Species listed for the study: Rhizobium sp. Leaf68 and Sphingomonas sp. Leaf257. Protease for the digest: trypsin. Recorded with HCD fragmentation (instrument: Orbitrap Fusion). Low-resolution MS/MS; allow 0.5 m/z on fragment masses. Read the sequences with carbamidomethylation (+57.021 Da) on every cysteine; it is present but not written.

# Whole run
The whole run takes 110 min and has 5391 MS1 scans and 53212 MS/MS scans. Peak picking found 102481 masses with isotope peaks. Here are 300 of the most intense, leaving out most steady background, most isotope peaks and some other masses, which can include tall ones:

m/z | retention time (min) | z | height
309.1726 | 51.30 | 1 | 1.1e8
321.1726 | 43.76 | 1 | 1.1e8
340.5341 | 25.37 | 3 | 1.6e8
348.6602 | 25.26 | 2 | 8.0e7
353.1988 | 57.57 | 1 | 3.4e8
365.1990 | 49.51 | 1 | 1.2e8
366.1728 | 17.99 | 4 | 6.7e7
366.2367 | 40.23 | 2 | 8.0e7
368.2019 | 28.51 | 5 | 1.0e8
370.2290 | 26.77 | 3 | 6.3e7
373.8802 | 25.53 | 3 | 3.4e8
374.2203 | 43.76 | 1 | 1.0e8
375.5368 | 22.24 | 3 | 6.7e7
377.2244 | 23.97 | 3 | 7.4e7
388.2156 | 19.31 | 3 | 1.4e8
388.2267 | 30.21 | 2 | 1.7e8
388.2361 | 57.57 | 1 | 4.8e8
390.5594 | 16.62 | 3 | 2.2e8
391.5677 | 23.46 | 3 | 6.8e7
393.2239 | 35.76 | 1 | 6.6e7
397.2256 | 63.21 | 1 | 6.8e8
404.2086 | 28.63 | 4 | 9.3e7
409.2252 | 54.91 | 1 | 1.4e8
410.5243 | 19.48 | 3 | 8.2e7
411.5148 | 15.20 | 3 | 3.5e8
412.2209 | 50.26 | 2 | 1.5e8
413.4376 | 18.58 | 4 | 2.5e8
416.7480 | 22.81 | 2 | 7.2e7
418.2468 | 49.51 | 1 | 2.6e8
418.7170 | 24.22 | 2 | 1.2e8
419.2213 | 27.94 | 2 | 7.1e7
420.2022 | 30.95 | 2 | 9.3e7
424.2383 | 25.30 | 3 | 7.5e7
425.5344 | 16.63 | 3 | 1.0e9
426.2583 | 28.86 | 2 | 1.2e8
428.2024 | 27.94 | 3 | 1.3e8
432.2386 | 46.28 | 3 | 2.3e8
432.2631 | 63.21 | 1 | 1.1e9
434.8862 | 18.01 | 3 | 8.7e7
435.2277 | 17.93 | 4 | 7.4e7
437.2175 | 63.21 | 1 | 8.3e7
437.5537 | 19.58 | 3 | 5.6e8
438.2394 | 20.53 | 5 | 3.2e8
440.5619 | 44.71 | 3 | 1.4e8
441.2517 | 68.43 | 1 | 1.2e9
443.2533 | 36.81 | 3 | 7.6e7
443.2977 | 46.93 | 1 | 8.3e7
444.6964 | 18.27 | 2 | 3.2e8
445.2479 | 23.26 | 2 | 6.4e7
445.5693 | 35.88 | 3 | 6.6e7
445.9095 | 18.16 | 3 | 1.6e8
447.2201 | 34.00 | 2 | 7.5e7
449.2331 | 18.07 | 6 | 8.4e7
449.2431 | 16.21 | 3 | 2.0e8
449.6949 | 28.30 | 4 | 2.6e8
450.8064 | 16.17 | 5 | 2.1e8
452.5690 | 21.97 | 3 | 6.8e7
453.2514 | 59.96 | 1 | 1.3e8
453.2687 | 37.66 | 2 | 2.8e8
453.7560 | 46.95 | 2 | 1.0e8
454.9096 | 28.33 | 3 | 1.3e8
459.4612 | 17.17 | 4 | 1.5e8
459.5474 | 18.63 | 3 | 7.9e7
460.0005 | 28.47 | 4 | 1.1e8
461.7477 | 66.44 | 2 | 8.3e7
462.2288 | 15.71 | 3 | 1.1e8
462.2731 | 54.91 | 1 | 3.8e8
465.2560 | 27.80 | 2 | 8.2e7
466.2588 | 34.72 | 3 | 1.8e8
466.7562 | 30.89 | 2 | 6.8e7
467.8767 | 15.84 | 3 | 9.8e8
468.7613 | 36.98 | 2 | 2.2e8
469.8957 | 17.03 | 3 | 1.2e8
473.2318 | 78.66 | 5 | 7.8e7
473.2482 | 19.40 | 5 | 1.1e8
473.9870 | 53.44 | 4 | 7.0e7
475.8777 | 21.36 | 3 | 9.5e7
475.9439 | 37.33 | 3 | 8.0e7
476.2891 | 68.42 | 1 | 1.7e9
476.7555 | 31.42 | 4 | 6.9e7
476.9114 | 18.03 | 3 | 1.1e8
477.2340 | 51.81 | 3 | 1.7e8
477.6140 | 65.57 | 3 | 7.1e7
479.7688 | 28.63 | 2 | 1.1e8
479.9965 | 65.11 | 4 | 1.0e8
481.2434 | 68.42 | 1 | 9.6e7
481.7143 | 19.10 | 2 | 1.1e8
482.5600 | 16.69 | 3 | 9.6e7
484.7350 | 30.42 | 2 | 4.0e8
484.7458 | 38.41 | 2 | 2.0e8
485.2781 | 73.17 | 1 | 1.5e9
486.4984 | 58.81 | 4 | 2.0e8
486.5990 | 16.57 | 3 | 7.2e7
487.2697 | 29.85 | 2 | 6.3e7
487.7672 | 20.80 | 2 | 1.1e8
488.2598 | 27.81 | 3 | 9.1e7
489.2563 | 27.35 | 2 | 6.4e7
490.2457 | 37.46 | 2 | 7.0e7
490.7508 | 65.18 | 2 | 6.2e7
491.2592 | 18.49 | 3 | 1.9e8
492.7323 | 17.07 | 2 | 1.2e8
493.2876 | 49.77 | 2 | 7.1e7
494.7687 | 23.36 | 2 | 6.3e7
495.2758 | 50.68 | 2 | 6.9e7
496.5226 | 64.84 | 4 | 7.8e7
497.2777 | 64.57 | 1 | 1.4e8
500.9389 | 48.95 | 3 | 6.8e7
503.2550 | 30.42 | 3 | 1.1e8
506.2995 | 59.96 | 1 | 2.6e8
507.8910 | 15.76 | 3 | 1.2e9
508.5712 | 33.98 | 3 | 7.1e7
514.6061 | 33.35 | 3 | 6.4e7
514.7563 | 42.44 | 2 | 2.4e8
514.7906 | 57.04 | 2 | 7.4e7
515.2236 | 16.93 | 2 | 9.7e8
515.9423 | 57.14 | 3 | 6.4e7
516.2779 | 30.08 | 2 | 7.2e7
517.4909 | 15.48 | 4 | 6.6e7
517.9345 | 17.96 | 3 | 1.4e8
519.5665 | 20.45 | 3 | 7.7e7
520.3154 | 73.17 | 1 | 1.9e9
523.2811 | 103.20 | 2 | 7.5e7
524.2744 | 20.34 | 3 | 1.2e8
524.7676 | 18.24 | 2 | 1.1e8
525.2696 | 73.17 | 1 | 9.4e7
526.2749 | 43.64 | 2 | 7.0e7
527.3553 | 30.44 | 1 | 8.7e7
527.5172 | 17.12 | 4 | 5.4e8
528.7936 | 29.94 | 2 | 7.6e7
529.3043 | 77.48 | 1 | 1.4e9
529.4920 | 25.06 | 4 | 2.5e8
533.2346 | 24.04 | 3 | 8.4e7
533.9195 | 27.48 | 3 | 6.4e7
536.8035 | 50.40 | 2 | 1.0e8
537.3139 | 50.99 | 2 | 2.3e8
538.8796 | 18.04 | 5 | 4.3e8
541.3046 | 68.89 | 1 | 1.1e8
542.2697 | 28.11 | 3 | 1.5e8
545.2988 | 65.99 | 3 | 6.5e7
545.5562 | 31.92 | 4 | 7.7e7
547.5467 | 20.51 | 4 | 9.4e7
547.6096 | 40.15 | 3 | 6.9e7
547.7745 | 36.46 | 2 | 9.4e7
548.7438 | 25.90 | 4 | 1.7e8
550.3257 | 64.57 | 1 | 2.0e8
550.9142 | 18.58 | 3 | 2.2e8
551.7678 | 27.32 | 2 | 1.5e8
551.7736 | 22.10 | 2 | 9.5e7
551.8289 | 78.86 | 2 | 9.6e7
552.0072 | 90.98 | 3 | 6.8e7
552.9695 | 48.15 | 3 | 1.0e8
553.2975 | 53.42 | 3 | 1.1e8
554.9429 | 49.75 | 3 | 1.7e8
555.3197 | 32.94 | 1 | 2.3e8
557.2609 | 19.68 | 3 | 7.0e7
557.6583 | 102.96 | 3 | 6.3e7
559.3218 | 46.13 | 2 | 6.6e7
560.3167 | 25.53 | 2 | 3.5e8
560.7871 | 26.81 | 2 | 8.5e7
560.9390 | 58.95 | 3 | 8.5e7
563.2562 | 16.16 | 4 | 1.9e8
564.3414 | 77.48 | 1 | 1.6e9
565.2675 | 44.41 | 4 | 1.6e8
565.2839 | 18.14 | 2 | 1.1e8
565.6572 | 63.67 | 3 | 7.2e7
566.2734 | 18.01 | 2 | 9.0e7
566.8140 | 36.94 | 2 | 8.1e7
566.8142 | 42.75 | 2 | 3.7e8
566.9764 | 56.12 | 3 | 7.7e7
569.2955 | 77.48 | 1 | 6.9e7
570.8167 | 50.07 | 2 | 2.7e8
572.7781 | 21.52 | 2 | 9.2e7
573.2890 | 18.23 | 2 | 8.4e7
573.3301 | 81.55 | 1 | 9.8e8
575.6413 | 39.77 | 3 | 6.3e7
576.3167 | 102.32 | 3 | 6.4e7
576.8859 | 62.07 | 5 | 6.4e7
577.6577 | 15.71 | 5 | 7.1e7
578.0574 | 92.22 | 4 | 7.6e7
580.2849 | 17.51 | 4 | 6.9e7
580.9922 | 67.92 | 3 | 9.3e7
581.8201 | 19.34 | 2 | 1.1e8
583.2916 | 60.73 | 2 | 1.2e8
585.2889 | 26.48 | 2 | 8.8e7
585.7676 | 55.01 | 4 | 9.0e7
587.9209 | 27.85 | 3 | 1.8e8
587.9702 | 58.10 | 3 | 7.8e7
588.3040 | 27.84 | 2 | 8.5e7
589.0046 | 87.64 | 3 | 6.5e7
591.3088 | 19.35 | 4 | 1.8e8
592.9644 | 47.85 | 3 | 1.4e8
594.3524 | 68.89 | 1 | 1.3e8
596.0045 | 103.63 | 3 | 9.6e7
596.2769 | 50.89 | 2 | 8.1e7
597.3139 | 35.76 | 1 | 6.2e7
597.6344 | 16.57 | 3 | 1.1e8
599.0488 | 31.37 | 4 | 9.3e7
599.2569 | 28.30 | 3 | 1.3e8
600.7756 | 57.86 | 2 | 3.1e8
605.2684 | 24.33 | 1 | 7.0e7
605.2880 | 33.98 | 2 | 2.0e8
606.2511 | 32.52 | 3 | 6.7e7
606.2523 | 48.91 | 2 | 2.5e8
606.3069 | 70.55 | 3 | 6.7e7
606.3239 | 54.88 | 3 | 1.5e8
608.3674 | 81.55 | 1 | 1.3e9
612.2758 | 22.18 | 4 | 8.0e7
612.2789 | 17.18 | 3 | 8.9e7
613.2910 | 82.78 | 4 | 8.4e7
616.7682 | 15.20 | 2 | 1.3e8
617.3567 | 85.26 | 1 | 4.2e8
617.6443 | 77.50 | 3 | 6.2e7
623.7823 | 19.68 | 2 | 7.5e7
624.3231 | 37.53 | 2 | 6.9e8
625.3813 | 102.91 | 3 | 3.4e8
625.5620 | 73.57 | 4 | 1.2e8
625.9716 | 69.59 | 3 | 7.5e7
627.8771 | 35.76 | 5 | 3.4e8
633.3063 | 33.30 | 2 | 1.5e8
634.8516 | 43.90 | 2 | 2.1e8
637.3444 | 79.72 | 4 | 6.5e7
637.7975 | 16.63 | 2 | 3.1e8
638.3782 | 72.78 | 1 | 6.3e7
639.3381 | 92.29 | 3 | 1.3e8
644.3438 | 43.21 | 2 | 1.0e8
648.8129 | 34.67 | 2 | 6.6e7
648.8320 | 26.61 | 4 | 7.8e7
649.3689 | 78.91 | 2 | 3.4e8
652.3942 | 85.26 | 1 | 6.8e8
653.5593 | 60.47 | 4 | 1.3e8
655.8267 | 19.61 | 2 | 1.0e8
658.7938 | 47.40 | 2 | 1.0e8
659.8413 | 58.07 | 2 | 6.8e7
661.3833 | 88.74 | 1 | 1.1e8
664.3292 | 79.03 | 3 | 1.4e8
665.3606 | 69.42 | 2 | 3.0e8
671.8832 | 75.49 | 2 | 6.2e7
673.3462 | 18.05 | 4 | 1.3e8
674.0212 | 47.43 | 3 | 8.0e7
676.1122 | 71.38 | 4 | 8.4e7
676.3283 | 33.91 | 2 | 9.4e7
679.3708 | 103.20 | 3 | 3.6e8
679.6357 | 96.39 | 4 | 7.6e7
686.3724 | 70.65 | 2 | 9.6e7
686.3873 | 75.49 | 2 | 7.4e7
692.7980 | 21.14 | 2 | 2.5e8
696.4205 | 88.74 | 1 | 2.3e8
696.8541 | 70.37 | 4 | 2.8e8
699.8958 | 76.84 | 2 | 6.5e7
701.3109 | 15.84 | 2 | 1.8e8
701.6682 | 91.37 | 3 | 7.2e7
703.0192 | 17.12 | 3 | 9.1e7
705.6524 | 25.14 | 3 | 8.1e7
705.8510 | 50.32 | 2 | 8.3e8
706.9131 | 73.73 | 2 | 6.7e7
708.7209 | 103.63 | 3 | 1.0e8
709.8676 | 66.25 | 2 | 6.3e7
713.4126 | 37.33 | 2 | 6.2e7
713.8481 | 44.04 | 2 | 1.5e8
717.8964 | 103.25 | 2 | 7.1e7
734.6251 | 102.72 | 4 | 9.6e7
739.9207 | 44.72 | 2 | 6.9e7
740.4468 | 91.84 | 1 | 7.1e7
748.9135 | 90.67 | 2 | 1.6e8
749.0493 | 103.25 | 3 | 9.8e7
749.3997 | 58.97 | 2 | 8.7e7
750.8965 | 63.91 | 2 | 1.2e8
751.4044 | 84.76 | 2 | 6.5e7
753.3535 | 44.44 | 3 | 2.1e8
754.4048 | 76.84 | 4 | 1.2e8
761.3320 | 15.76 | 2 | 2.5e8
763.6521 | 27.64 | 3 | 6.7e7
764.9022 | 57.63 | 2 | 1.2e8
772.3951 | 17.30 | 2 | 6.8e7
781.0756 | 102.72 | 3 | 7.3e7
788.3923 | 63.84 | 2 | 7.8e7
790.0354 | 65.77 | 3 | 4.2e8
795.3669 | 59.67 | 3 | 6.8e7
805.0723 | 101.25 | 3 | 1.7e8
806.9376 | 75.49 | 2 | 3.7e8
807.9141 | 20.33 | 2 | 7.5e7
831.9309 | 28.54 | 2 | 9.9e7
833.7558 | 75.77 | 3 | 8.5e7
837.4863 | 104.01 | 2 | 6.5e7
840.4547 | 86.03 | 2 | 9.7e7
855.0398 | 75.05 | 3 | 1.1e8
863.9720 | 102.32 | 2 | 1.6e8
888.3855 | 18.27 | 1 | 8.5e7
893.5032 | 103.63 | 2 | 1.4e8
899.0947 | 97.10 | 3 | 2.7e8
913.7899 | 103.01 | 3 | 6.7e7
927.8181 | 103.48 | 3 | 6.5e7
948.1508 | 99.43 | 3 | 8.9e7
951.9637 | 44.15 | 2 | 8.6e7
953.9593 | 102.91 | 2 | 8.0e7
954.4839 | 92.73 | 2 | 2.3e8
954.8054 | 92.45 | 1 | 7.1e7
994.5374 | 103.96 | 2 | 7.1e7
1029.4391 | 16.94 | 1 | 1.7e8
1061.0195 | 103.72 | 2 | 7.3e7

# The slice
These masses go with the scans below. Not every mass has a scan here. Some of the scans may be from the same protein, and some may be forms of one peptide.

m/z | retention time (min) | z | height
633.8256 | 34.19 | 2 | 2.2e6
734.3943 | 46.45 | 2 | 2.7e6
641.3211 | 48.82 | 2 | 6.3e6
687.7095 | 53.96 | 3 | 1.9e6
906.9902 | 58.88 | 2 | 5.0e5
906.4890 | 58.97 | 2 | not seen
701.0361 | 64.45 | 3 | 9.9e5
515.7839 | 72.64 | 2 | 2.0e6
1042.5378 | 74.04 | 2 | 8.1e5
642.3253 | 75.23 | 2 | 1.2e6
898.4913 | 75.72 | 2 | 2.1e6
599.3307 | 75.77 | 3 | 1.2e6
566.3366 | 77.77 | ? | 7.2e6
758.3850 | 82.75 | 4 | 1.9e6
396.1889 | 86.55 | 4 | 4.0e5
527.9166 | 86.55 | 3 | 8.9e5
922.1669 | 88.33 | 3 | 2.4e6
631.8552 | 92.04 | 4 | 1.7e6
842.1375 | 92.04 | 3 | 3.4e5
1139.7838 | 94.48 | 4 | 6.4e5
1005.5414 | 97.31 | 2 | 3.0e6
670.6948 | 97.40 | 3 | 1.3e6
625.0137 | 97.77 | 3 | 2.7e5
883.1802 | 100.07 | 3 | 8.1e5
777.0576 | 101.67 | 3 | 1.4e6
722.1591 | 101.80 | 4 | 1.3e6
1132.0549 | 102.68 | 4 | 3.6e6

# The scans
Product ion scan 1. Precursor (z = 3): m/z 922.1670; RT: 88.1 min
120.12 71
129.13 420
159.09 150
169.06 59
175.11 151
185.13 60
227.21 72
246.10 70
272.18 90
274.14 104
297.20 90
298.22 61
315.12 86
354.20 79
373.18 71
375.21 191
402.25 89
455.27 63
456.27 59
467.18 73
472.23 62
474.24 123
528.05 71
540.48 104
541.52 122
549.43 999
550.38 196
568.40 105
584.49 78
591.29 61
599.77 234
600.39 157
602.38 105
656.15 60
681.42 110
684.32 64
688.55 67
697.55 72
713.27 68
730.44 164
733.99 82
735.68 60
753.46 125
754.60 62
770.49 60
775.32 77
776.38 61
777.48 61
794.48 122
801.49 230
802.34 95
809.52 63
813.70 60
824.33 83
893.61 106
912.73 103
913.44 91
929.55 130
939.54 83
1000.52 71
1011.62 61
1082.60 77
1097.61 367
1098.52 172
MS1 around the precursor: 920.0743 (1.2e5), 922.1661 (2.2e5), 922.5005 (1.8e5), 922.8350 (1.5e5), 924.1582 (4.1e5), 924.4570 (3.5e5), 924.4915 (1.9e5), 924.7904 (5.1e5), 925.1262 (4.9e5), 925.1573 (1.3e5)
Matched peaks: y1 (175.11), y3 (375.21), y4 (474.24), y5 (602.38), y6 (730.44), y7 (801.49), y8 (929.55), y9 (1000.52), y10 (1097.61), y10++ (549.43), y11++ (599.77), y14++ (735.68), b2 (274.14), b3 (402.25), b6 (684.32), b10 (1082.60), b14++ (733.99), a2 (246.10), Imm-W (159.09), y7 iso1 (802.34), y10 iso1 (1098.52)
Putative peptide: SWKPGQATLLLVGDVTPAQAQQVAER with an M+1 precursor [very high]

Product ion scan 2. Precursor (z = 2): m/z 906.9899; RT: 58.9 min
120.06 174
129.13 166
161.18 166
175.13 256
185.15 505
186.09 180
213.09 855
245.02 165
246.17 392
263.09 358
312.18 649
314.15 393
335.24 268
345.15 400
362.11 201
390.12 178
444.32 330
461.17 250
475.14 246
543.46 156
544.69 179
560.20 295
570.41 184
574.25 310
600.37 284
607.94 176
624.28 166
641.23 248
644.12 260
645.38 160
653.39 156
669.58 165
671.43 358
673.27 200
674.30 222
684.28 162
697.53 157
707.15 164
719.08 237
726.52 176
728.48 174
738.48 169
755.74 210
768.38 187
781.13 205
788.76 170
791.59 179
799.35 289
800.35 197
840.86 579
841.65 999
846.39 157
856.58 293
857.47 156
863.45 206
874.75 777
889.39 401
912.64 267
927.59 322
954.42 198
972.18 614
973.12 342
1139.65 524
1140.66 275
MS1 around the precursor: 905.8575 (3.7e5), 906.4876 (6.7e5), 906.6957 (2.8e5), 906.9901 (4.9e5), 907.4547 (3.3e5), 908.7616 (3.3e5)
Matched peaks: y1 (175.13), y2 (246.17), y3 (345.15), y4 (444.32), y5 (543.46), y6 (600.37), y7 (671.43), y8 (799.35), y9 (856.58), y10 (927.59), y12 (1139.65), y12++ (570.41), y13++ (644.12), b2 (213.09), b3 (312.18), b6 (673.27), y7-H2O (653.39), a2 (185.15), a6 (645.38), y12 iso1 (1140.66)
Putative peptide: VIVVDM[Oxidation]PDAGQAGVVVAR with an M+1 precursor [very high]

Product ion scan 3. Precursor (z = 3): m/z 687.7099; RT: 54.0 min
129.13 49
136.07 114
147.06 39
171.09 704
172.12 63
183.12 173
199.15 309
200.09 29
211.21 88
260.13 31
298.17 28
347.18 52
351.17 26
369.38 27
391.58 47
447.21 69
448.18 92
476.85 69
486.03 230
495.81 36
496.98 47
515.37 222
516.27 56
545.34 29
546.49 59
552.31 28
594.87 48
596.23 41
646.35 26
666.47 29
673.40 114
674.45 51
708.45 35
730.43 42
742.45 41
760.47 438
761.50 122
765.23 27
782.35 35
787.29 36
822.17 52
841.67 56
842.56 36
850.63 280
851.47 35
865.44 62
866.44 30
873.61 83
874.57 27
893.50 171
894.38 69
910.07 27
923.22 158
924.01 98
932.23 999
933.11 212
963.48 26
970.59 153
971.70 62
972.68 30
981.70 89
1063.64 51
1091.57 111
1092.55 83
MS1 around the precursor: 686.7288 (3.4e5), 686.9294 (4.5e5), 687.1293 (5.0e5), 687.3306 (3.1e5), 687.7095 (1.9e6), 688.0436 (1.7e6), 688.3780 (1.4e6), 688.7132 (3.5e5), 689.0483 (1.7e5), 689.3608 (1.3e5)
Matched peaks: y1 (147.06), y3 (347.18), y5 (515.37), y7 (673.40), y8 (760.47), y9 (873.61), y10 (970.59), y10++ (486.03), y14++ (708.45), y16++ (822.17), y17++ (850.63), y18++ (932.23), y19++ (981.70), b2 (199.15), b6 (646.35), b9 (963.48), b10 (1091.57), b10++ (546.49), b11++ (594.87), y1-H2O (129.13), y8-H2O (742.45), y18-H2O++ (923.22), a2 (171.09), Imm-Y (136.07), y5 iso1 (516.27), y7 iso1 (674.45), y8 iso1 (761.50), y9 iso1 (874.57), y10 iso1 (971.70), b10 iso1 (1092.55)
Putative peptide: VVYGARPYGQPLSGTPASLK [very high]

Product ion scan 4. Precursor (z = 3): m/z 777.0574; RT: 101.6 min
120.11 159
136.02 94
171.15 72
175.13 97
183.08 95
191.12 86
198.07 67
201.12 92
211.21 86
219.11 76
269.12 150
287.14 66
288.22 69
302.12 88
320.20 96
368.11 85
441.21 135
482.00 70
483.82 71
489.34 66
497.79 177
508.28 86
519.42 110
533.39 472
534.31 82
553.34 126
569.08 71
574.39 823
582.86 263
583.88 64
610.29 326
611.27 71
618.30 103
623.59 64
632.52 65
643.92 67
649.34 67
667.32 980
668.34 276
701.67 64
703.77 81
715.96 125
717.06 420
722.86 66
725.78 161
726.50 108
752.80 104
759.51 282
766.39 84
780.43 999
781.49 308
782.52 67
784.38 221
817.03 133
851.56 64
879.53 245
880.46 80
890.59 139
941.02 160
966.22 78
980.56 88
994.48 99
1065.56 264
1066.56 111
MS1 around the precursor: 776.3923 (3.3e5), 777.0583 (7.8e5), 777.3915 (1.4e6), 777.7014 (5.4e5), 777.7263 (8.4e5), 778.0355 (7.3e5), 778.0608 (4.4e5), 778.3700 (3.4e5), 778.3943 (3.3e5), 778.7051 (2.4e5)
Matched peaks: y1 (175.13), y5 (553.34), y6 (610.29), y7 (667.32), y8 (780.43), y9 (879.53), y10 (980.56), b3 (302.12), b6 (784.38), b8 (994.48), b8++ (497.79), b9 (1065.56), b9++ (533.39), b10++ (582.86), b11++ (618.30), b13++ (725.78), y7-H2O (649.34), y15-H2O++ (715.96), b13-H2O++ (717.06), b16-H2O++ (851.56), b4-NH3 or b7++ (441.21), b6-H2O or b14-H2O++ (766.39), Imm-F (120.11), Imm-Y (136.02), y6 iso1 (611.27), y8 iso1 (781.49), y9 iso1 (880.46), b9 iso1 (1066.56)
Putative peptide: ADDRYYPLAVANTVLGGGFSSR [very high]

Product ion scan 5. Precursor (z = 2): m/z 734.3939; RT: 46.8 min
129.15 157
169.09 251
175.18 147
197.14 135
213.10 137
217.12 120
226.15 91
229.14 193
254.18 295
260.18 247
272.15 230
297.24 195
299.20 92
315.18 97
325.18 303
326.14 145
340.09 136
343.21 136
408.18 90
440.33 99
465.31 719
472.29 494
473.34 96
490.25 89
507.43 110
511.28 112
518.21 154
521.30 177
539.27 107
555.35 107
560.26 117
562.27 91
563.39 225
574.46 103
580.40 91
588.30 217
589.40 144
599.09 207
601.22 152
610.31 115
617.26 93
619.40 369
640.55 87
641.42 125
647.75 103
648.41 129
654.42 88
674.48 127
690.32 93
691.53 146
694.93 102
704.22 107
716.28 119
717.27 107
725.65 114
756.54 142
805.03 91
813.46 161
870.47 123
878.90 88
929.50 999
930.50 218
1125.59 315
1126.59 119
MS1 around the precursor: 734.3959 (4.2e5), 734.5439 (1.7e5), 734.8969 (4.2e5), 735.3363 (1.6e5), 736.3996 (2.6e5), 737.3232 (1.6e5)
Matched peaks: y1 (175.18), y5 (589.40), y8 (929.50), y8++ (465.31), y10 (1125.59), y10++ (563.39), b3 (272.15), b4 (343.21), b5 (440.33), b6 (539.27), b3-H2O (254.18), b4-H2O (325.18), b6-H2O (521.30), a4 (315.18), a6 (511.28), precursor-H2O++ (725.65), y8 iso1 (930.50), y10 iso1 (1126.59)
Putative peptide: LGTAPVPQDELATR [very high]

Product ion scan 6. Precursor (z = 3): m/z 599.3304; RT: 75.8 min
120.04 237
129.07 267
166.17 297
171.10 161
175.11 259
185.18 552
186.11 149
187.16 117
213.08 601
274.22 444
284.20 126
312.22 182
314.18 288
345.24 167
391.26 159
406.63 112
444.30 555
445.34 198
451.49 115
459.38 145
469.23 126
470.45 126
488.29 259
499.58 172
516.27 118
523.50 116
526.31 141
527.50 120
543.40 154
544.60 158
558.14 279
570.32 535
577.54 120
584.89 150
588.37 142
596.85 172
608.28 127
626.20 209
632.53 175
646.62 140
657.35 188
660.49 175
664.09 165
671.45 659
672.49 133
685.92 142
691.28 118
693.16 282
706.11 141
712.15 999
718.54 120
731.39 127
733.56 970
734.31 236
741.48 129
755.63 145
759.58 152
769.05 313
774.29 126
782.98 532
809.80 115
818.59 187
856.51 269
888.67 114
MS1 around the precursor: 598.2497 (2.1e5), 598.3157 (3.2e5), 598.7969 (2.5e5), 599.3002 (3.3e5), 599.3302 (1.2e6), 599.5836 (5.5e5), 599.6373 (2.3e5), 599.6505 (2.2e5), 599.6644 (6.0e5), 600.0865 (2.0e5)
Matched peaks: y1 (175.11), y3 (345.24), y4 (444.30), y5 (543.40), y7 (671.45), y9 (856.51), y12++ (570.32), b2 (213.08), b3 (312.22), b5 (526.31), b6 (657.35), a2 (185.18), a3 (284.20), y4 iso1 (445.34), y7 iso1 (672.49)
Putative peptide: VIVVDMPDAGQAGVVVAR [very high]

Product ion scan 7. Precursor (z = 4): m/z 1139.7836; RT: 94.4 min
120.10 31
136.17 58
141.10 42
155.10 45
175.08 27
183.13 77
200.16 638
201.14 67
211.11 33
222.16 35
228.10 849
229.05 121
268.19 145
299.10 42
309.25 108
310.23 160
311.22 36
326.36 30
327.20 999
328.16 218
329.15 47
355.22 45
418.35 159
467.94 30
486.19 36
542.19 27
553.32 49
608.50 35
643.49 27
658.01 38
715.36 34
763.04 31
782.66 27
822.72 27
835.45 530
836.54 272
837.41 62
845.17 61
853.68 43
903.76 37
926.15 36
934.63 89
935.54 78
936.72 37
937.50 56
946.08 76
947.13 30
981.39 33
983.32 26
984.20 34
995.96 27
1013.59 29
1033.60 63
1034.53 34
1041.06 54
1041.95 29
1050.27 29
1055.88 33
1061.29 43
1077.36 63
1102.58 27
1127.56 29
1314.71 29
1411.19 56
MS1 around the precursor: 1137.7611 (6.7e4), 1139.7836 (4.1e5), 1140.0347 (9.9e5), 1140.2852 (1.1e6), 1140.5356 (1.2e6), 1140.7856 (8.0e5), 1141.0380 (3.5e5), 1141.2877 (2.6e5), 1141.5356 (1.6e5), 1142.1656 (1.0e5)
Matched peaks: y1 (175.08), y7 (835.45), y7++ (418.35), y8 (934.63), y8++ (467.94), y9 (1033.60), y15++ (926.15), y17++ (1041.06), b2 (228.10), b3 (327.20), b2-NH3 (211.11), b3-H2O (309.25), b3-NH3 (310.23), a2 (200.16), y4-H2O++ or b5-H2O++ (268.19), Imm-F (120.10), Imm-Y (136.17), y7 iso1 (836.54), y9 iso1 (1034.53)
Putative peptide: NLVPEQMDRLTEDVGGYNNASTADDYTNYFEVVPANHLQR [high]

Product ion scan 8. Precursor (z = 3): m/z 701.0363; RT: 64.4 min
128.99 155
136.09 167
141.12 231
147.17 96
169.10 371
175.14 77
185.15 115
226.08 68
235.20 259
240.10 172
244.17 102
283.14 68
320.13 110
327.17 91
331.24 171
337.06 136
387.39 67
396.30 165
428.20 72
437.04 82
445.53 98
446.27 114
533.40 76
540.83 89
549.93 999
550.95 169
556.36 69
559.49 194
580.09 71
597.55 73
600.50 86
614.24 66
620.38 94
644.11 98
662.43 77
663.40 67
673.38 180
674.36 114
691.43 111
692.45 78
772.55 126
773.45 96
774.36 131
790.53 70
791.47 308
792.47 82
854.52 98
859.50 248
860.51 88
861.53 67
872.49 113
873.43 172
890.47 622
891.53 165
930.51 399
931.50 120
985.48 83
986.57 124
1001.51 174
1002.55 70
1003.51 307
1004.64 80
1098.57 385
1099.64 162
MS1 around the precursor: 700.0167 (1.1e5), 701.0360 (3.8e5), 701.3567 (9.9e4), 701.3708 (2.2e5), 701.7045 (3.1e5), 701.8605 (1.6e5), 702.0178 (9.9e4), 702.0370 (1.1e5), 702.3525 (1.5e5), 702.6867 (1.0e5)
Matched peaks: y1 (147.17), y2 (244.17), y3 (331.24), y4 (446.27), y6 (673.38), y7 (772.55), y8 (859.50), y9 (930.51), y10 (1001.51), y11 (1098.57), y11++ (549.93), b3++ (169.10), b6 (662.43), b7 (791.47), b7++ (396.30), b8 (890.47), b9 (1003.51), y4-H2O (428.20), y11-H2O++ (540.83), y12-H2O++ (597.55), b3-NH3 (320.13), b7-NH3 (774.36), b8-H2O (872.49), b8-NH3 (873.43), b9-H2O (985.48), b9-NH3 (986.57), b3 or y6++ (337.06), b7 iso1 (792.47), y8 iso1 (860.51), b8 iso1 (891.53), y9 iso1 (931.50), y10 iso1 (1002.55), b9 iso1 (1004.64), y11 iso1 (1099.64)
Putative peptide: QAHPEVEVIPAASVNLDSPK [very high]

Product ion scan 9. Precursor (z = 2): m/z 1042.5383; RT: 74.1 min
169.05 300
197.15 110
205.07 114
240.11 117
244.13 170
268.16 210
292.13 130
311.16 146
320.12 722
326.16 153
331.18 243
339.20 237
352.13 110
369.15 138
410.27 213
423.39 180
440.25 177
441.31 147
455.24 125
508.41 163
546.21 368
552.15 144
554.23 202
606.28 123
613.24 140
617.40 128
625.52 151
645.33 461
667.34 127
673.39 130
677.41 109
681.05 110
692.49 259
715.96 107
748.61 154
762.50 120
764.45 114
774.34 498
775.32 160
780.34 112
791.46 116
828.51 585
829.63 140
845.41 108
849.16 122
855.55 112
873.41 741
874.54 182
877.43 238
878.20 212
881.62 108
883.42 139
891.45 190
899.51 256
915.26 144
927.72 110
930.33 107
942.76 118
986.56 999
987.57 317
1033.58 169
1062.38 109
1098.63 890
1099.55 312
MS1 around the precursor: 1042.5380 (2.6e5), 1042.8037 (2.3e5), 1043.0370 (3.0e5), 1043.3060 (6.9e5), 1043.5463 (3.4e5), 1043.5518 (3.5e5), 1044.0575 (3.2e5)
Relative to scan 8, this peptide measures about 17.03 Da lighter. Recurring here: that scan's y2, y3, y6 and y11. Shifted by that mass: scan 8's b6 to 645.33, b7 to 774.34, b8 to 873.41, b9 to 986.56.
Matched peaks: y2 (244.13), y3 (331.18), y6 (673.39), y11 (1098.63), y12++ (606.28), b3 (320.12), b5 (546.21), b6 (645.33), b7 (774.34), b8 (873.41), b9 (986.56), a3 (292.13), a8 (845.41), precursor-H2O++ (1033.58), b7 iso1 (775.32), b8 iso1 (874.54), b9 iso1 (987.57), y11 iso1 (1099.55)
Putative peptide: [Gln->pyro-Glu]-QAHPEVEVIPAASVNLDSPK [very high]

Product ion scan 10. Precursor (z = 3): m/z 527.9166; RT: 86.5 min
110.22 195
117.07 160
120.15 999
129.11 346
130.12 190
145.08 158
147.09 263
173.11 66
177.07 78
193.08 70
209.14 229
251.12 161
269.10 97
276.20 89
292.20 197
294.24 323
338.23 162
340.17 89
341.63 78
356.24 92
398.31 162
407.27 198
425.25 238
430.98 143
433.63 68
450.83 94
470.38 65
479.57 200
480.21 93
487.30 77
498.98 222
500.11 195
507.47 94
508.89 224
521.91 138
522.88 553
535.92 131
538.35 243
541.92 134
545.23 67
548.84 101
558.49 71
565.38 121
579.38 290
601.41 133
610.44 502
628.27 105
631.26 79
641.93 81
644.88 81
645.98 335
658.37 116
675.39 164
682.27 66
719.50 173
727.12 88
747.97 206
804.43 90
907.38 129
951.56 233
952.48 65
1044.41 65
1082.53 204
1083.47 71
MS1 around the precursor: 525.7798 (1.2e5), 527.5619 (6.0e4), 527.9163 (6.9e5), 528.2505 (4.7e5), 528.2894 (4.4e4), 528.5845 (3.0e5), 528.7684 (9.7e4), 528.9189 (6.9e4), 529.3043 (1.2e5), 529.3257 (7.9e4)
Matched peaks: y1 (147.09), y2 (294.24), y3 (425.25), y4 (538.35), y5 (675.39), y5++ (338.23), y6 (804.43), y6+++ (269.10), y7 (951.56), y8 (1082.53), y8++ (541.92), y9++ (610.44), y10++ (645.98), y11++ (719.50), y11+++ (480.21), y12++ (747.97), y12+++ (498.98), b2 (145.08), b3 (292.20), b6 (631.26), b8 (907.38), b9 (1044.41), b9++ (522.88), b10++ (579.38), b11++ (644.88), y1-H2O (129.11), y2-H2O (276.20), y5-NH3 (658.37), a2 (117.07), y3-H2O or y9+++ (407.27), precursor-H2O+++ (521.91), Imm-H (110.22), Imm-F (120.15), y7 iso1 (952.48), y8 iso1 (1083.47)
Putative peptide: SGFAHMFEHLMFK [very high]

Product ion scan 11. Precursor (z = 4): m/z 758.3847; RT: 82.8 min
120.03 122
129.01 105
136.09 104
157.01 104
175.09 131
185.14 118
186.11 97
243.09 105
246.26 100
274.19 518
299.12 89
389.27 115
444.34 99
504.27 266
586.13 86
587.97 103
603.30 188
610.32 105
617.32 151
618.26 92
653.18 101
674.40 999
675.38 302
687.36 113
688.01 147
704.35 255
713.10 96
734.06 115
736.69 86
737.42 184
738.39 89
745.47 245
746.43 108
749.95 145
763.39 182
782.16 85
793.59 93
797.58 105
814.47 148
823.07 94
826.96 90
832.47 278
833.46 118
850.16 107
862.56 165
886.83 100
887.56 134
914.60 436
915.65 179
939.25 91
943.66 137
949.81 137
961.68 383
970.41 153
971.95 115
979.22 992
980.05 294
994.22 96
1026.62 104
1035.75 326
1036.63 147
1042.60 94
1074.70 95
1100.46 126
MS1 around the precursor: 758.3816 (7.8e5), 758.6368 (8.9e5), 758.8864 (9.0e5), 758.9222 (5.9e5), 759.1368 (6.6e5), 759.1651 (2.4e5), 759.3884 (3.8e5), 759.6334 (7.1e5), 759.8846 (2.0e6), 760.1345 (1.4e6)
Matched peaks: y1 (175.09), y2 (274.19), y3 (389.27), y4 (504.27), y5 (617.32), y6 (674.40), y7 (745.47), y8 (832.47), y9 (961.68), y10 (1074.70), y20++ (1042.60), b2 (185.14), b6 (687.36), b10++ (587.97), b15++ (793.59), b16++ (850.16), b17++ (914.60), b18++ (979.22), b19++ (1035.75), y8-H2O (814.47), b19-H2O++ (1026.62), b14++ or y21+++ (749.95), Imm-Y (136.09), y6 iso1 (675.38), y7 iso1 (746.43), y8 iso1 (833.46)
Putative peptide: LAYTTHPYARPGIGSLEELESAGIDDVR [very high]

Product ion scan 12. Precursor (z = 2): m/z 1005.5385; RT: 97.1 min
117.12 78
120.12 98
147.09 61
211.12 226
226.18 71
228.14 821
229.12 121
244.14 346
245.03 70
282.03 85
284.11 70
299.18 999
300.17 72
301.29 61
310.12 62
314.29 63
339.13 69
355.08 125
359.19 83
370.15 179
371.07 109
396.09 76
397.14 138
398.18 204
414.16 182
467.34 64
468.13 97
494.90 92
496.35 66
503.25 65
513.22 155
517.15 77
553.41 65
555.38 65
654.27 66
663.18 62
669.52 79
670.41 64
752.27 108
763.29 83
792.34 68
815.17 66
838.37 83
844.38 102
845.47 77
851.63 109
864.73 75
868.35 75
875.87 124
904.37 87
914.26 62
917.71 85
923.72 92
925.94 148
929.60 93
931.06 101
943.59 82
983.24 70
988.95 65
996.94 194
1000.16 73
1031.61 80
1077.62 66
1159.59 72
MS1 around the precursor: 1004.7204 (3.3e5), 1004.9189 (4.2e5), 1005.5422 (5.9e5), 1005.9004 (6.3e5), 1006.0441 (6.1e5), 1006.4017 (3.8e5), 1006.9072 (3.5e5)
Matched peaks: y1 (147.09), y2 (244.14), y3 (359.19), y8 (844.38), y9 (943.59), y11 (1159.59), b2 (228.14), b3 (299.18), b4 (398.18), b5 (513.22), b8 (752.27), b9 (851.63), y2-H2O (226.18), b2-NH3 (211.12), b3-NH3 (282.03), b5-NH3 (496.35), a4 (370.15)
Putative peptide: VQAVDPAAVESVSATLLDPK [very high]

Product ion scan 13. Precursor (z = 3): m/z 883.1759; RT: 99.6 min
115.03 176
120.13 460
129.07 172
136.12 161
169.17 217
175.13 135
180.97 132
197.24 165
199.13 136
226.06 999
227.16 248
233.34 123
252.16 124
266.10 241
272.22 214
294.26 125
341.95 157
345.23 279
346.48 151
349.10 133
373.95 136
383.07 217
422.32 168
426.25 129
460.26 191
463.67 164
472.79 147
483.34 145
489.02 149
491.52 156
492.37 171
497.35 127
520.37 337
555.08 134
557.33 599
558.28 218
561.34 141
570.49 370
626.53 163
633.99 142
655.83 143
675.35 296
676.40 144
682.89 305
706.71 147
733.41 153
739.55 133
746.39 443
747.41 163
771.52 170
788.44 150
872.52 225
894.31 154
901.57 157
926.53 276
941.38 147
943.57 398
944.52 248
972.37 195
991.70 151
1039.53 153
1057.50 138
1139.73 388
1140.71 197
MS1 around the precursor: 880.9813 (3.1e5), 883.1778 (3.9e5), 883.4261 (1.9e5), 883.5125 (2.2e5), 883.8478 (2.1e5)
Matched peaks: y1 (175.13), y3 (345.23), y4 (460.26), y5 (557.33), y7 (771.52), y8 (872.52), y9 (943.57), y11 (1139.73), y11++ (570.49), y13++ (682.89), y14++ (739.55), b5 (492.37), b9 (788.44), b10 (901.57), y9-NH3 (926.53), a2 (199.13), y5 iso1 (558.28), y9 iso1 (944.52), y11 iso1 (1140.71)
Putative peptide: ILPPAPGAAIAPTLPQPVATTLPN[Deamidated]GLR [very high]

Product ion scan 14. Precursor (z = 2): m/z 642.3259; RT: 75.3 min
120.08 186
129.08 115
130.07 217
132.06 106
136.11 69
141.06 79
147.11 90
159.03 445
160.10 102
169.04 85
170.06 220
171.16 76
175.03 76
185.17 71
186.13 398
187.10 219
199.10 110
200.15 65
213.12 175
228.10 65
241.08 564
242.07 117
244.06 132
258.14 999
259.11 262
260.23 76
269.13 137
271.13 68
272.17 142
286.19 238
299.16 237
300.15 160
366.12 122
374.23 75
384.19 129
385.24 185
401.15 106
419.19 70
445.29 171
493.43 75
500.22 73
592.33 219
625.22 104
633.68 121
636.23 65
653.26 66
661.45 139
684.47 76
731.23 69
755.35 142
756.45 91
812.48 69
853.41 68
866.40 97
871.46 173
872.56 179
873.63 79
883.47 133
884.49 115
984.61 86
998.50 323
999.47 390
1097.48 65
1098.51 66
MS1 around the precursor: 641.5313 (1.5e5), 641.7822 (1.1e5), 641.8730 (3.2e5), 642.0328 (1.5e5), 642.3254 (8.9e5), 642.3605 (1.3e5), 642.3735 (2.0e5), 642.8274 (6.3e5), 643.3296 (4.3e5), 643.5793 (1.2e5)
Matched peaks: y1 (147.11), y2 (260.23), y3 (374.23), y4 (445.29), y5 (592.33), y6 (755.35), y7 (883.47), y8 (998.50), y9 (1097.48), b2 (286.19), b3 (401.15), y1-H2O (129.08), y1-NH3 (130.07), y7-NH3 (866.40), b3-NH3 (384.19), a2 (258.14), Imm-F (120.08), Imm-Y (136.11), y6 iso1 (756.45)
Putative peptide: WVDQYFANIK [very high]

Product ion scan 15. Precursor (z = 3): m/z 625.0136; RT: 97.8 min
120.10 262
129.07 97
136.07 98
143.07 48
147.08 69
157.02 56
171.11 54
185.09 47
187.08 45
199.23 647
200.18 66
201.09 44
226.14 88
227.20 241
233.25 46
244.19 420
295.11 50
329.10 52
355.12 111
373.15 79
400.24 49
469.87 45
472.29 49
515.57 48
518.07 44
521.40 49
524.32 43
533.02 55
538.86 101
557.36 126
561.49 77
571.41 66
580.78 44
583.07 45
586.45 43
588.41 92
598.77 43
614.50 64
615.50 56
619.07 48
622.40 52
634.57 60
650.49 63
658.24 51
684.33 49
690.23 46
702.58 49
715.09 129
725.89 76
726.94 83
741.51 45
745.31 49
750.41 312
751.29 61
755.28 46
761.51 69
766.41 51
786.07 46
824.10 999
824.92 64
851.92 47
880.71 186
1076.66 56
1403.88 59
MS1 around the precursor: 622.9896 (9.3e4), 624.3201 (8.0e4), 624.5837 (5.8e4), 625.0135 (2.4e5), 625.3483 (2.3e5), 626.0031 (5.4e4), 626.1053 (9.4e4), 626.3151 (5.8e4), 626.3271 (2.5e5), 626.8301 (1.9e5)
Matched peaks: y1 (147.08), y2 (244.19), y3 (373.15), y3++ (187.08), y4 (472.29), y5 (571.41), y6 (684.33), y10++ (557.36), y12++ (650.49), y13++ (715.09), y14++ (750.41), y15++ (824.10), y16++ (880.71), b2 (227.20), b9++ (524.32), y1-H2O (129.07), y2-H2O (226.14), y3-H2O (355.12), a2 (199.23), Imm-F (120.10)
Putative peptide: LLFAEADRMAALVVEPK [very high]

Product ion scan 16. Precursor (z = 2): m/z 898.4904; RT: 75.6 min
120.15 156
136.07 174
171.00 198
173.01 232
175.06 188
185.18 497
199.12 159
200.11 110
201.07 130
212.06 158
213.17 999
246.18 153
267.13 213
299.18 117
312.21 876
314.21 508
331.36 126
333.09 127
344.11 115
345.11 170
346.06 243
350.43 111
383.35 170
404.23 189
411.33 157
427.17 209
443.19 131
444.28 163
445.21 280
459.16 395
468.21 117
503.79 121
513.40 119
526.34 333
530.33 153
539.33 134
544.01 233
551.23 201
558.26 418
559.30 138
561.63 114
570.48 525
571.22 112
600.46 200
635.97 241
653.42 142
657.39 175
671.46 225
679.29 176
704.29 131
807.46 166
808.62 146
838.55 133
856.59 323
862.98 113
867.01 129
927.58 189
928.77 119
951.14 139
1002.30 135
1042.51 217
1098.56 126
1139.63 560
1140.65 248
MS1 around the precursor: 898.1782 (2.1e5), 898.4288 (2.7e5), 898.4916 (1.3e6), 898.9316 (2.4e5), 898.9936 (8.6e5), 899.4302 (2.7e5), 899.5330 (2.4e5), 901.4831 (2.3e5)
The same neutral mass as scan 6, in a different charge state and at about the same time. Shared peaks include scan 6's b5, b6, y1, y3, y4, y7, y9 and y12++.
Matched peaks: y1 (175.06), y2 (246.18), y3 (345.11), y4 (444.28), y6 (600.46), y7 (671.46), y9 (856.59), y10 (927.58), y11 (1042.51), y12 (1139.63), y12++ (570.48), y13++ (635.97), b2 (213.17), b3 (312.21), b4 (411.33), b5 (526.34), b6 (657.39), y7-H2O (653.42), a2 (185.18), a4 (383.35), y10 iso1 (928.77), y12 iso1 (1140.65)
Putative peptide: VIVVDMPDAGQAGVVVAR [very high]

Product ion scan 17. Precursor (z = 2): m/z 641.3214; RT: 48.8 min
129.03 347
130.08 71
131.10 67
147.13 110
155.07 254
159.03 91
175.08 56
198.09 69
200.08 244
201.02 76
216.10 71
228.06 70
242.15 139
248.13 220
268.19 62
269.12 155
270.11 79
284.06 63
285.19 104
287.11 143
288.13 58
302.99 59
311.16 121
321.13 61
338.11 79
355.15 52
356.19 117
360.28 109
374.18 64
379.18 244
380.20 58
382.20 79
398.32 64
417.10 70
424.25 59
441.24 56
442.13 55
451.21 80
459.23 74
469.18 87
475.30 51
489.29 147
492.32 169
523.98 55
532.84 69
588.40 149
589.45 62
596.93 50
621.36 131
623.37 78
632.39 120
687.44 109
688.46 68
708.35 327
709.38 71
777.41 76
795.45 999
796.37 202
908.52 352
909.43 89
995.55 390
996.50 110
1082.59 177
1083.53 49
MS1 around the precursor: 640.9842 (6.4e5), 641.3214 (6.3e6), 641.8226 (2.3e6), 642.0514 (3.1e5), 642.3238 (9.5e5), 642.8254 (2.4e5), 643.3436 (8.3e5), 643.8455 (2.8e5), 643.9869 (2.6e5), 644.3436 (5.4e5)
Matched peaks: y1 (147.13), y2 (248.13), y3 (379.18), y4 (492.32), y5 (621.36), y6 (708.35), y7 (795.45), y7++ (398.32), y8 (908.52), y9 (995.55), y10 (1082.59), b2 (129.03), b3 (200.08), b4 (287.11), b5 (374.18), y4-NH3 (475.30), y7-H2O (777.41), y9-H2O++ (489.29), b4-H2O (269.12), b5-H2O (356.19), b6-H2O (469.18), a6 (459.23), precursor-H2O++ (632.39), y3 iso1 (380.20), y6 iso1 (709.38), y7 iso1 (796.37), y8 iso1 (909.43), y9 iso1 (996.50), y10 iso1 (1083.53)
Putative peptide: AGASSLSSELMTK [very high]

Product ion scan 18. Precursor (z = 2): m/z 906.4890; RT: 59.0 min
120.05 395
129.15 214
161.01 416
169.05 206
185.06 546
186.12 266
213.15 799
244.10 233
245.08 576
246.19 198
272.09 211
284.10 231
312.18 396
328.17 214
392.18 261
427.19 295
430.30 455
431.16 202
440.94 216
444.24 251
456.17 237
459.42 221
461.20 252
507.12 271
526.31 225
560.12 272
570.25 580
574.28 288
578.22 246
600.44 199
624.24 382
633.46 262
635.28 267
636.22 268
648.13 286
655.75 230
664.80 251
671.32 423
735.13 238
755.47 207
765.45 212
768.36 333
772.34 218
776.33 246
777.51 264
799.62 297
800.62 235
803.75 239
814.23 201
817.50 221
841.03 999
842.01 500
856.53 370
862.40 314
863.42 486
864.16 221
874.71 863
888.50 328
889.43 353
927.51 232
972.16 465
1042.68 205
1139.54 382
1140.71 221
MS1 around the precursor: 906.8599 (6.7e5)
Relative to scan 6, this peptide measures about 15.99 Da heavier. Shared peaks include that scan's b2, b3, b5, y4, y7, y9 and y12++.
Matched peaks: y4 (444.24), y6 (600.44), y7 (671.32), y8 (799.62), y9 (856.53), y10 (927.51), y11 (1042.68), y12 (1139.54), y12++ (570.25), b2 (213.15), b3 (312.18), b5 (526.31), y3-NH3 (328.17), y4-NH3 (427.19), a2 (185.06), a3 (284.10), y12 iso1 (1140.71)
Putative peptide: VIVVDM[Oxidation]PDAGQAGVVVAR [very high]

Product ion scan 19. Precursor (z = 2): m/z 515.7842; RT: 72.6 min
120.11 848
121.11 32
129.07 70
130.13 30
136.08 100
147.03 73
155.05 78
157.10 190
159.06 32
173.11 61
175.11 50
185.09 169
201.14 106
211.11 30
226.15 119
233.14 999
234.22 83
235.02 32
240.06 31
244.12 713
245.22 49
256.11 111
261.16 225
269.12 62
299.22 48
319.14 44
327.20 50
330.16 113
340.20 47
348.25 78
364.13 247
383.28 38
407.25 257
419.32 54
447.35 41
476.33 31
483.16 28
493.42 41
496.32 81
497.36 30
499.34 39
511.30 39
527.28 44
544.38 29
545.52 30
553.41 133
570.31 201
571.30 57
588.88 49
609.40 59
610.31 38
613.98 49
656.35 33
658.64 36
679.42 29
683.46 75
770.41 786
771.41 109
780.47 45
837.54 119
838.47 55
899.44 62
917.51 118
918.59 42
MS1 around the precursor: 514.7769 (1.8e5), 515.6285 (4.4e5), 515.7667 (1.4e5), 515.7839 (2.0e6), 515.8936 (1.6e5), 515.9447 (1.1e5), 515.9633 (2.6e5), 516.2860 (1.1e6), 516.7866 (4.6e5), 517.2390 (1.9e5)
Matched peaks: y1 (147.03), y2 (244.12), y3 (407.25), y4 (570.31), y5 (683.46), y6 (770.41), y7 (917.51), b2 (261.16), b3 (348.25), y2-H2O (226.15), y7-H2O (899.44), b3-H2O (330.16), a2 (233.14), Imm-F (120.11), Imm-Y (136.08), y4 iso1 (571.30), y6 iso1 (771.41), y7 iso1 (918.59)
Putative peptide: LFSIYYPK [very high]

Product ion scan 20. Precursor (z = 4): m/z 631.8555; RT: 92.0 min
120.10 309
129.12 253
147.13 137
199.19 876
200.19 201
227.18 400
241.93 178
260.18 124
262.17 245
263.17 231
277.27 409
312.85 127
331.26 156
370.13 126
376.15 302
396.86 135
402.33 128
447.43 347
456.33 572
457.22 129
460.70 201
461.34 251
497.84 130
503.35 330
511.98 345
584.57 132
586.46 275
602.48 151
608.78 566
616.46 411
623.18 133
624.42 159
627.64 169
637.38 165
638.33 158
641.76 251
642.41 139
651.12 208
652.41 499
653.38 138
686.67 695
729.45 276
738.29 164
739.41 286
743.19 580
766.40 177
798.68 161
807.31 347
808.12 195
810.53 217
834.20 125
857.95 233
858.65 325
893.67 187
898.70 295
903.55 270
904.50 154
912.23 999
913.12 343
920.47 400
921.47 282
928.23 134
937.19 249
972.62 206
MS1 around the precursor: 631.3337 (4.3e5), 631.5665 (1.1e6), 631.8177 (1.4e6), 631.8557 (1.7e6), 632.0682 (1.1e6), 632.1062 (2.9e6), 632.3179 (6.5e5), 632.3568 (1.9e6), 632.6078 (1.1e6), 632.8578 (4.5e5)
Matched peaks: y1 (147.13), y2 (260.18), y3 (331.26), y4 (402.33), y5 (503.35), y6 (616.46), y7 (729.45), y8 (858.65), y9 (972.62), y11++ (586.46), y12++ (651.12), y13++ (686.67), y14++ (743.19), y15++ (807.31), y16++ (857.95), y17++ (893.67), y18++ (937.19), b4 (456.33), b5++ (277.27), b6 (652.41), b7 (739.41), b8 (810.53), b16++ (834.20), b17++ (898.70), y1-H2O (129.12), y18-H2O++ (928.23), a6 (624.42), precursor-H2O++++ (627.64), b4 iso1 (457.22), b6 iso1 (653.38)
Putative peptide: LRDAPVSATELAEAKNELLTAALK [very high]

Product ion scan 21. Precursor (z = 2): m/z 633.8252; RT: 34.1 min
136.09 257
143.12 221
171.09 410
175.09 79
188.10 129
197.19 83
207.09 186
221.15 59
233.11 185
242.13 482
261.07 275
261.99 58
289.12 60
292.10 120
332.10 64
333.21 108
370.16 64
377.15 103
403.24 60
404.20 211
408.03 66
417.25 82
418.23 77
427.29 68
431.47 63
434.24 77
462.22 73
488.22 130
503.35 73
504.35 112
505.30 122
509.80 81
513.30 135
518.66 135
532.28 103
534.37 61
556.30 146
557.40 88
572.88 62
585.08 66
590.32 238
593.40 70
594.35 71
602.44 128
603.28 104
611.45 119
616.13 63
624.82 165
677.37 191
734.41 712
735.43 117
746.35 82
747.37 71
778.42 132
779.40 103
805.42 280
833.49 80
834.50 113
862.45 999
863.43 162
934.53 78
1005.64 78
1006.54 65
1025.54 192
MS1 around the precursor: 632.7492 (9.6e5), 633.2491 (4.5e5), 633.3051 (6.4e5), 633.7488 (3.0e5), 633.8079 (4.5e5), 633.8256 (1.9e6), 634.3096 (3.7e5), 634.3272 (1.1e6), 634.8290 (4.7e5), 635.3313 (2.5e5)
Matched peaks: y1 (175.09), y3 (333.21), y4 (404.20), y5 (503.35), y8 (734.41), y9 (805.42), y9++ (403.24), y10 (862.45), y11 (1025.54), y11++ (513.30), b2 (171.09), b3 (242.13), b5 (462.22), b11 (934.53), b9-H2O (746.35), a2 (143.12), a4 (377.15), a5 (434.24), a6 (505.30), y6 or b7 (590.32), y7 or b8 (677.37), precursor-H2O++ (624.82), Imm-Y (136.09), y8 iso1 (735.43)
Putative peptide: GLAYGAGSSVATGR [very high]

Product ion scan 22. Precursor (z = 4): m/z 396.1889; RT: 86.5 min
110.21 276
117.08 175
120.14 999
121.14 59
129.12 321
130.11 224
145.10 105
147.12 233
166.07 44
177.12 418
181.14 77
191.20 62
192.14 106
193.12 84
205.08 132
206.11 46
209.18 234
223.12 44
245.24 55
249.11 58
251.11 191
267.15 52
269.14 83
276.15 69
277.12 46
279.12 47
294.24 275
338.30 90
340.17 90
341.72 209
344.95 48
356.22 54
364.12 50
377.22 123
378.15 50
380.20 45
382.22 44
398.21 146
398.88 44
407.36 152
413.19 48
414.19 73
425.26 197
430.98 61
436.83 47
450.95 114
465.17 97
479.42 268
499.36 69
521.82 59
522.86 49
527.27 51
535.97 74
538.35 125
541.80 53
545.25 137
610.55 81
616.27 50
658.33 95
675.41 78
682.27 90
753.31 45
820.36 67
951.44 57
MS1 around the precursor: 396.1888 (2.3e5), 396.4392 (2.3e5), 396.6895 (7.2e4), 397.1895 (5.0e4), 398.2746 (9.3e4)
The same neutral mass as scan 10, in a different charge state and at about the same time. Recurring here: that scan's y3, y4, y5, y5++, y6+++, y7, y8++ and y9++.
Matched peaks: y1 (147.12), y2 (294.24), y3 (425.26), y4 (538.35), y5 (675.41), y5++ (338.30), y6+++ (269.14), y7 (951.44), y8++ (541.80), y9++ (610.55), b2 (145.10), b5++ (251.11), b12+++ (479.42), y1-H2O (129.12), y5-NH3 (658.33), a2 (117.08), y9+++ or y3-H2O (407.36), Imm-H (110.21), Imm-F (120.14)
Putative peptide: SGFAHMFEHLMFK [very high]

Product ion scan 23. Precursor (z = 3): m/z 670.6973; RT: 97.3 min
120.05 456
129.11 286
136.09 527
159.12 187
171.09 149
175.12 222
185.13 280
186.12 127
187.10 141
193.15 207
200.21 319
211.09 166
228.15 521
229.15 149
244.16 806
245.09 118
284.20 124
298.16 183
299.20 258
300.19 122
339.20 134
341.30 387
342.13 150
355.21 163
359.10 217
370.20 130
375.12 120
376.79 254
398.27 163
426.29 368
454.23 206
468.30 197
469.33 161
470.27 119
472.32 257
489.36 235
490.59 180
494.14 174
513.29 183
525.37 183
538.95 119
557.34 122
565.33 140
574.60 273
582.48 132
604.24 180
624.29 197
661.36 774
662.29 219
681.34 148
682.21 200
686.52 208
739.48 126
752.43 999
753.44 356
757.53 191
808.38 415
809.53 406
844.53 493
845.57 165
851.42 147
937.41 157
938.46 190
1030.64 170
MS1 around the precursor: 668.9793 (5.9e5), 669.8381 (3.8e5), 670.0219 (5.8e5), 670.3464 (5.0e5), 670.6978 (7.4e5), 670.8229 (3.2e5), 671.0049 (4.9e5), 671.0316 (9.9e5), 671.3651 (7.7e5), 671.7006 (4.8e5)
Same neutral mass as scan 12, in a different charge state and at about the same time. The peaks in common include that scan's b3, b4, b5, b8, b9, y2, y3 and y8.
Matched peaks: y2 (244.16), y3 (359.10), y4 (472.32), y6 (686.52), y7 (757.53), y8 (844.53), y10 (1030.64), b2 (228.15), b3 (299.20), b4 (398.27), b5 (513.29), b7 (681.34), b8 (752.43), b9 (851.42), b9++ (426.29), y1-H2O (129.11), y7-H2O (739.48), b2-NH3 (211.09), b11-H2O++ (525.37), a2 (200.21), b7++ or y3-H2O (341.30), b8 iso1 (753.44), y8 iso1 (845.57)
Putative peptide: VQAVDPAAVESVSATLLDPK [very high]

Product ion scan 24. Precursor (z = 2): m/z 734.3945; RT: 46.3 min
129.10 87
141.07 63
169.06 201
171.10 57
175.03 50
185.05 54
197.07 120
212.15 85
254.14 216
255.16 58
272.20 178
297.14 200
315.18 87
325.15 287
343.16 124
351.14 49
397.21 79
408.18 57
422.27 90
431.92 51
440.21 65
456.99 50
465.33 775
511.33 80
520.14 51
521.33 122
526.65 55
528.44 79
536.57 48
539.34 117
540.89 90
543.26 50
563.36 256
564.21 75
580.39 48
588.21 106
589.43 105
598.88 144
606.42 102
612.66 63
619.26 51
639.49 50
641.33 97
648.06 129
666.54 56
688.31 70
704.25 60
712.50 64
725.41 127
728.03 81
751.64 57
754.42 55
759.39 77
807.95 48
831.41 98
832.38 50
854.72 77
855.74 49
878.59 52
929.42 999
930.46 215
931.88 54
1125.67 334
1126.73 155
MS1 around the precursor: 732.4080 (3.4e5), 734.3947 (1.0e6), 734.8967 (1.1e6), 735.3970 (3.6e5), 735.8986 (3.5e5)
Same precursor as scan 5 and at about the same time. Recurring here: scan 5's b4, b5, b6, y1, y8, y8++, y10 and y10++.
Matched peaks: y1 (175.03), y6 (704.25), y8 (929.42), y8++ (465.33), y10 (1125.67), y10++ (563.36), y11++ (598.88), b2 (171.10), b3 (272.20), b4 (343.16), b5 (440.21), b6 (539.34), b3-H2O (254.14), b4-H2O (325.15), b5-H2O (422.27), b6-H2O (521.33), a4 (315.18), a6 (511.33), precursor-H2O++ (725.41), y8 iso1 (930.46), y10 iso1 (1126.73)
Putative peptide: LGTAPVPQDELATR [very high]

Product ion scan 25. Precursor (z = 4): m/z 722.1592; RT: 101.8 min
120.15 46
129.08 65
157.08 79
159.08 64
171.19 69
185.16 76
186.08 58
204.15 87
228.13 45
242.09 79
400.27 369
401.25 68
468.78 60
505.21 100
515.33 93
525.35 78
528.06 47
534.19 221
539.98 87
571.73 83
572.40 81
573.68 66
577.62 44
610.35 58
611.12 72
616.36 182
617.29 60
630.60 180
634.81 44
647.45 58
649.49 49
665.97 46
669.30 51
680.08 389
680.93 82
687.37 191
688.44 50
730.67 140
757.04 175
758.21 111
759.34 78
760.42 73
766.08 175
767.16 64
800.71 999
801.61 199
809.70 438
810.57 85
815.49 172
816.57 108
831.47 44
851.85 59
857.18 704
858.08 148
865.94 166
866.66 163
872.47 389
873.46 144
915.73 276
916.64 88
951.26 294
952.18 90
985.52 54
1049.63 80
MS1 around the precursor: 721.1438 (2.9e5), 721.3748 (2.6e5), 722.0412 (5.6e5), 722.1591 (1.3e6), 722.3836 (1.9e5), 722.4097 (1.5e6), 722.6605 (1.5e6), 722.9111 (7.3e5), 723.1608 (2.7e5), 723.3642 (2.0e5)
Matched peaks: y2 (204.15), y4 (400.27), y5 (515.33), y6 (616.36), y7 (687.37), y9 (815.49), y10 (872.47), y11 (985.52), y14++ (634.81), b8++ (468.78), b9 (1049.63), b9++ (525.35), b11++ (630.60), b12++ (680.08), b13++ (730.67), b14++ (766.08), b15++ (809.70), b16++ (865.94), b17++ (915.73), b18++ (951.26), y1-H2O (129.08), b14-H2O++ (757.04), b15-H2O++ (800.71), a2 (171.19), y4 iso1 (401.25), y6 iso1 (617.29), y7 iso1 (688.44), y9 iso1 (816.57), y10 iso1 (873.46)
Putative peptide: VVTVERHDLPLVTASLVALGGAATDPVGK [very high]

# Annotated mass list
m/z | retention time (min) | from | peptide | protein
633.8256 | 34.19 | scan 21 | GLAYGAGSSVATGR | Insulinase family protein (A0ABU5LVC7)
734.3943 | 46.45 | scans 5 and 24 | LGTAPVPQDELATR | Insulinase family protein (A0ABU5LVC7)
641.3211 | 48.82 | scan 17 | AGASSLSSELMTK | Insulinase family protein (A0ABU5LVC7)
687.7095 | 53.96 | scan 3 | VVYGARPYGQPLSGTPASLK | Insulinase family protein (A0ABU5LVC7)
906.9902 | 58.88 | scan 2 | VIVVDM[Oxidation]PDAGQAGVVVAR with an M+1 precursor | Insulinase family protein (A0ABU5LVC7)
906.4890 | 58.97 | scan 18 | VIVVDM[Oxidation]PDAGQAGVVVAR | Insulinase family protein (A0ABU5LVC7)
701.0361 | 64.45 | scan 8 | QAHPEVEVIPAASVNLDSPK | Insulinase family protein (A0ABU5LVC7)
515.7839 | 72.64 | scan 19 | LFSIYYPK | Insulinase family protein (A0ABU5LVC7)
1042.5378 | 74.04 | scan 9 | [Gln->pyro-Glu]-QAHPEVEVIPAASVNLDSPK | Insulinase family protein (A0ABU5LVC7)
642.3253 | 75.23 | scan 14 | WVDQYFANIK | Insulinase family protein (A0ABU5LVC7)
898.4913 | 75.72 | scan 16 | VIVVDMPDAGQAGVVVAR | Insulinase family protein (A0ABU5LVC7)
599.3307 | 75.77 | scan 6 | VIVVDMPDAGQAGVVVAR | Insulinase family protein (A0ABU5LVC7)
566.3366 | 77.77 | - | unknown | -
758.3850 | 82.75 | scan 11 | LAYTTHPYARPGIGSLEELESAGIDDVR | a variant or close relative of Insulinase family protein (A0ABU5LVC7)
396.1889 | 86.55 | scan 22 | SGFAHMFEHLMFK | Insulinase family protein (A0ABU5LVC7)
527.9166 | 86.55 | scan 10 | SGFAHMFEHLMFK | Insulinase family protein (A0ABU5LVC7)
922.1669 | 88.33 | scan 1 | SWKPGQATLLLVGDVTPAQAQQVAER with an M+1 precursor | Insulinase family protein (A0ABU5LVC7)
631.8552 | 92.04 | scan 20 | LRDAPVSATELAEAKNELLTAALK | Insulinase family protein (A0ABU5LVC7)
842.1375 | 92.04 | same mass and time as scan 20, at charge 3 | LRDAPVSATELAEAKNELLTAALK | Insulinase family protein (A0ABU5LVC7)
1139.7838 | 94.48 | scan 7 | NLVPEQMDRLTEDVGGYNNASTADDYTNYFEVVPANHLQR | Insulinase family protein (A0ABU5LVC7)
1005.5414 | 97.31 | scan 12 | VQAVDPAAVESVSATLLDPK | Insulinase family protein (A0ABU5LVC7)
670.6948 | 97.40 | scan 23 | VQAVDPAAVESVSATLLDPK | Insulinase family protein (A0ABU5LVC7)
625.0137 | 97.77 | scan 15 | LLFAEADRMAALVVEPK | Insulinase family protein (A0ABU5LVC7)
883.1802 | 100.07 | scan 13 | ILPPAPGAAIAPTLPQPVATTLPN[Deamidated]GLR | Insulinase family protein (A0ABU5LVC7)
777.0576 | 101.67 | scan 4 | ADDRYYPLAVANTVLGGGFSSR | Insulinase family protein (A0ABU5LVC7)
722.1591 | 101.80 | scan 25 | VVTVERHDLPLVTASLVALGGAATDPVGK | Insulinase family protein (A0ABU5LVC7)
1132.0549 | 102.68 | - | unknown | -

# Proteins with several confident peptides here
- Scans 1, 2, 3, 4, 5, 6, 7, 8, 9, 10, 11, 12, 13, 14, 15, 16, 17, 18, 19, 20, 21, 22, 23, 24 and 25: 18 peptides of Insulinase family protein (N4G62_17790, A0ABU5LVC7, Sphingomonas sanguinis) or of its close relatives.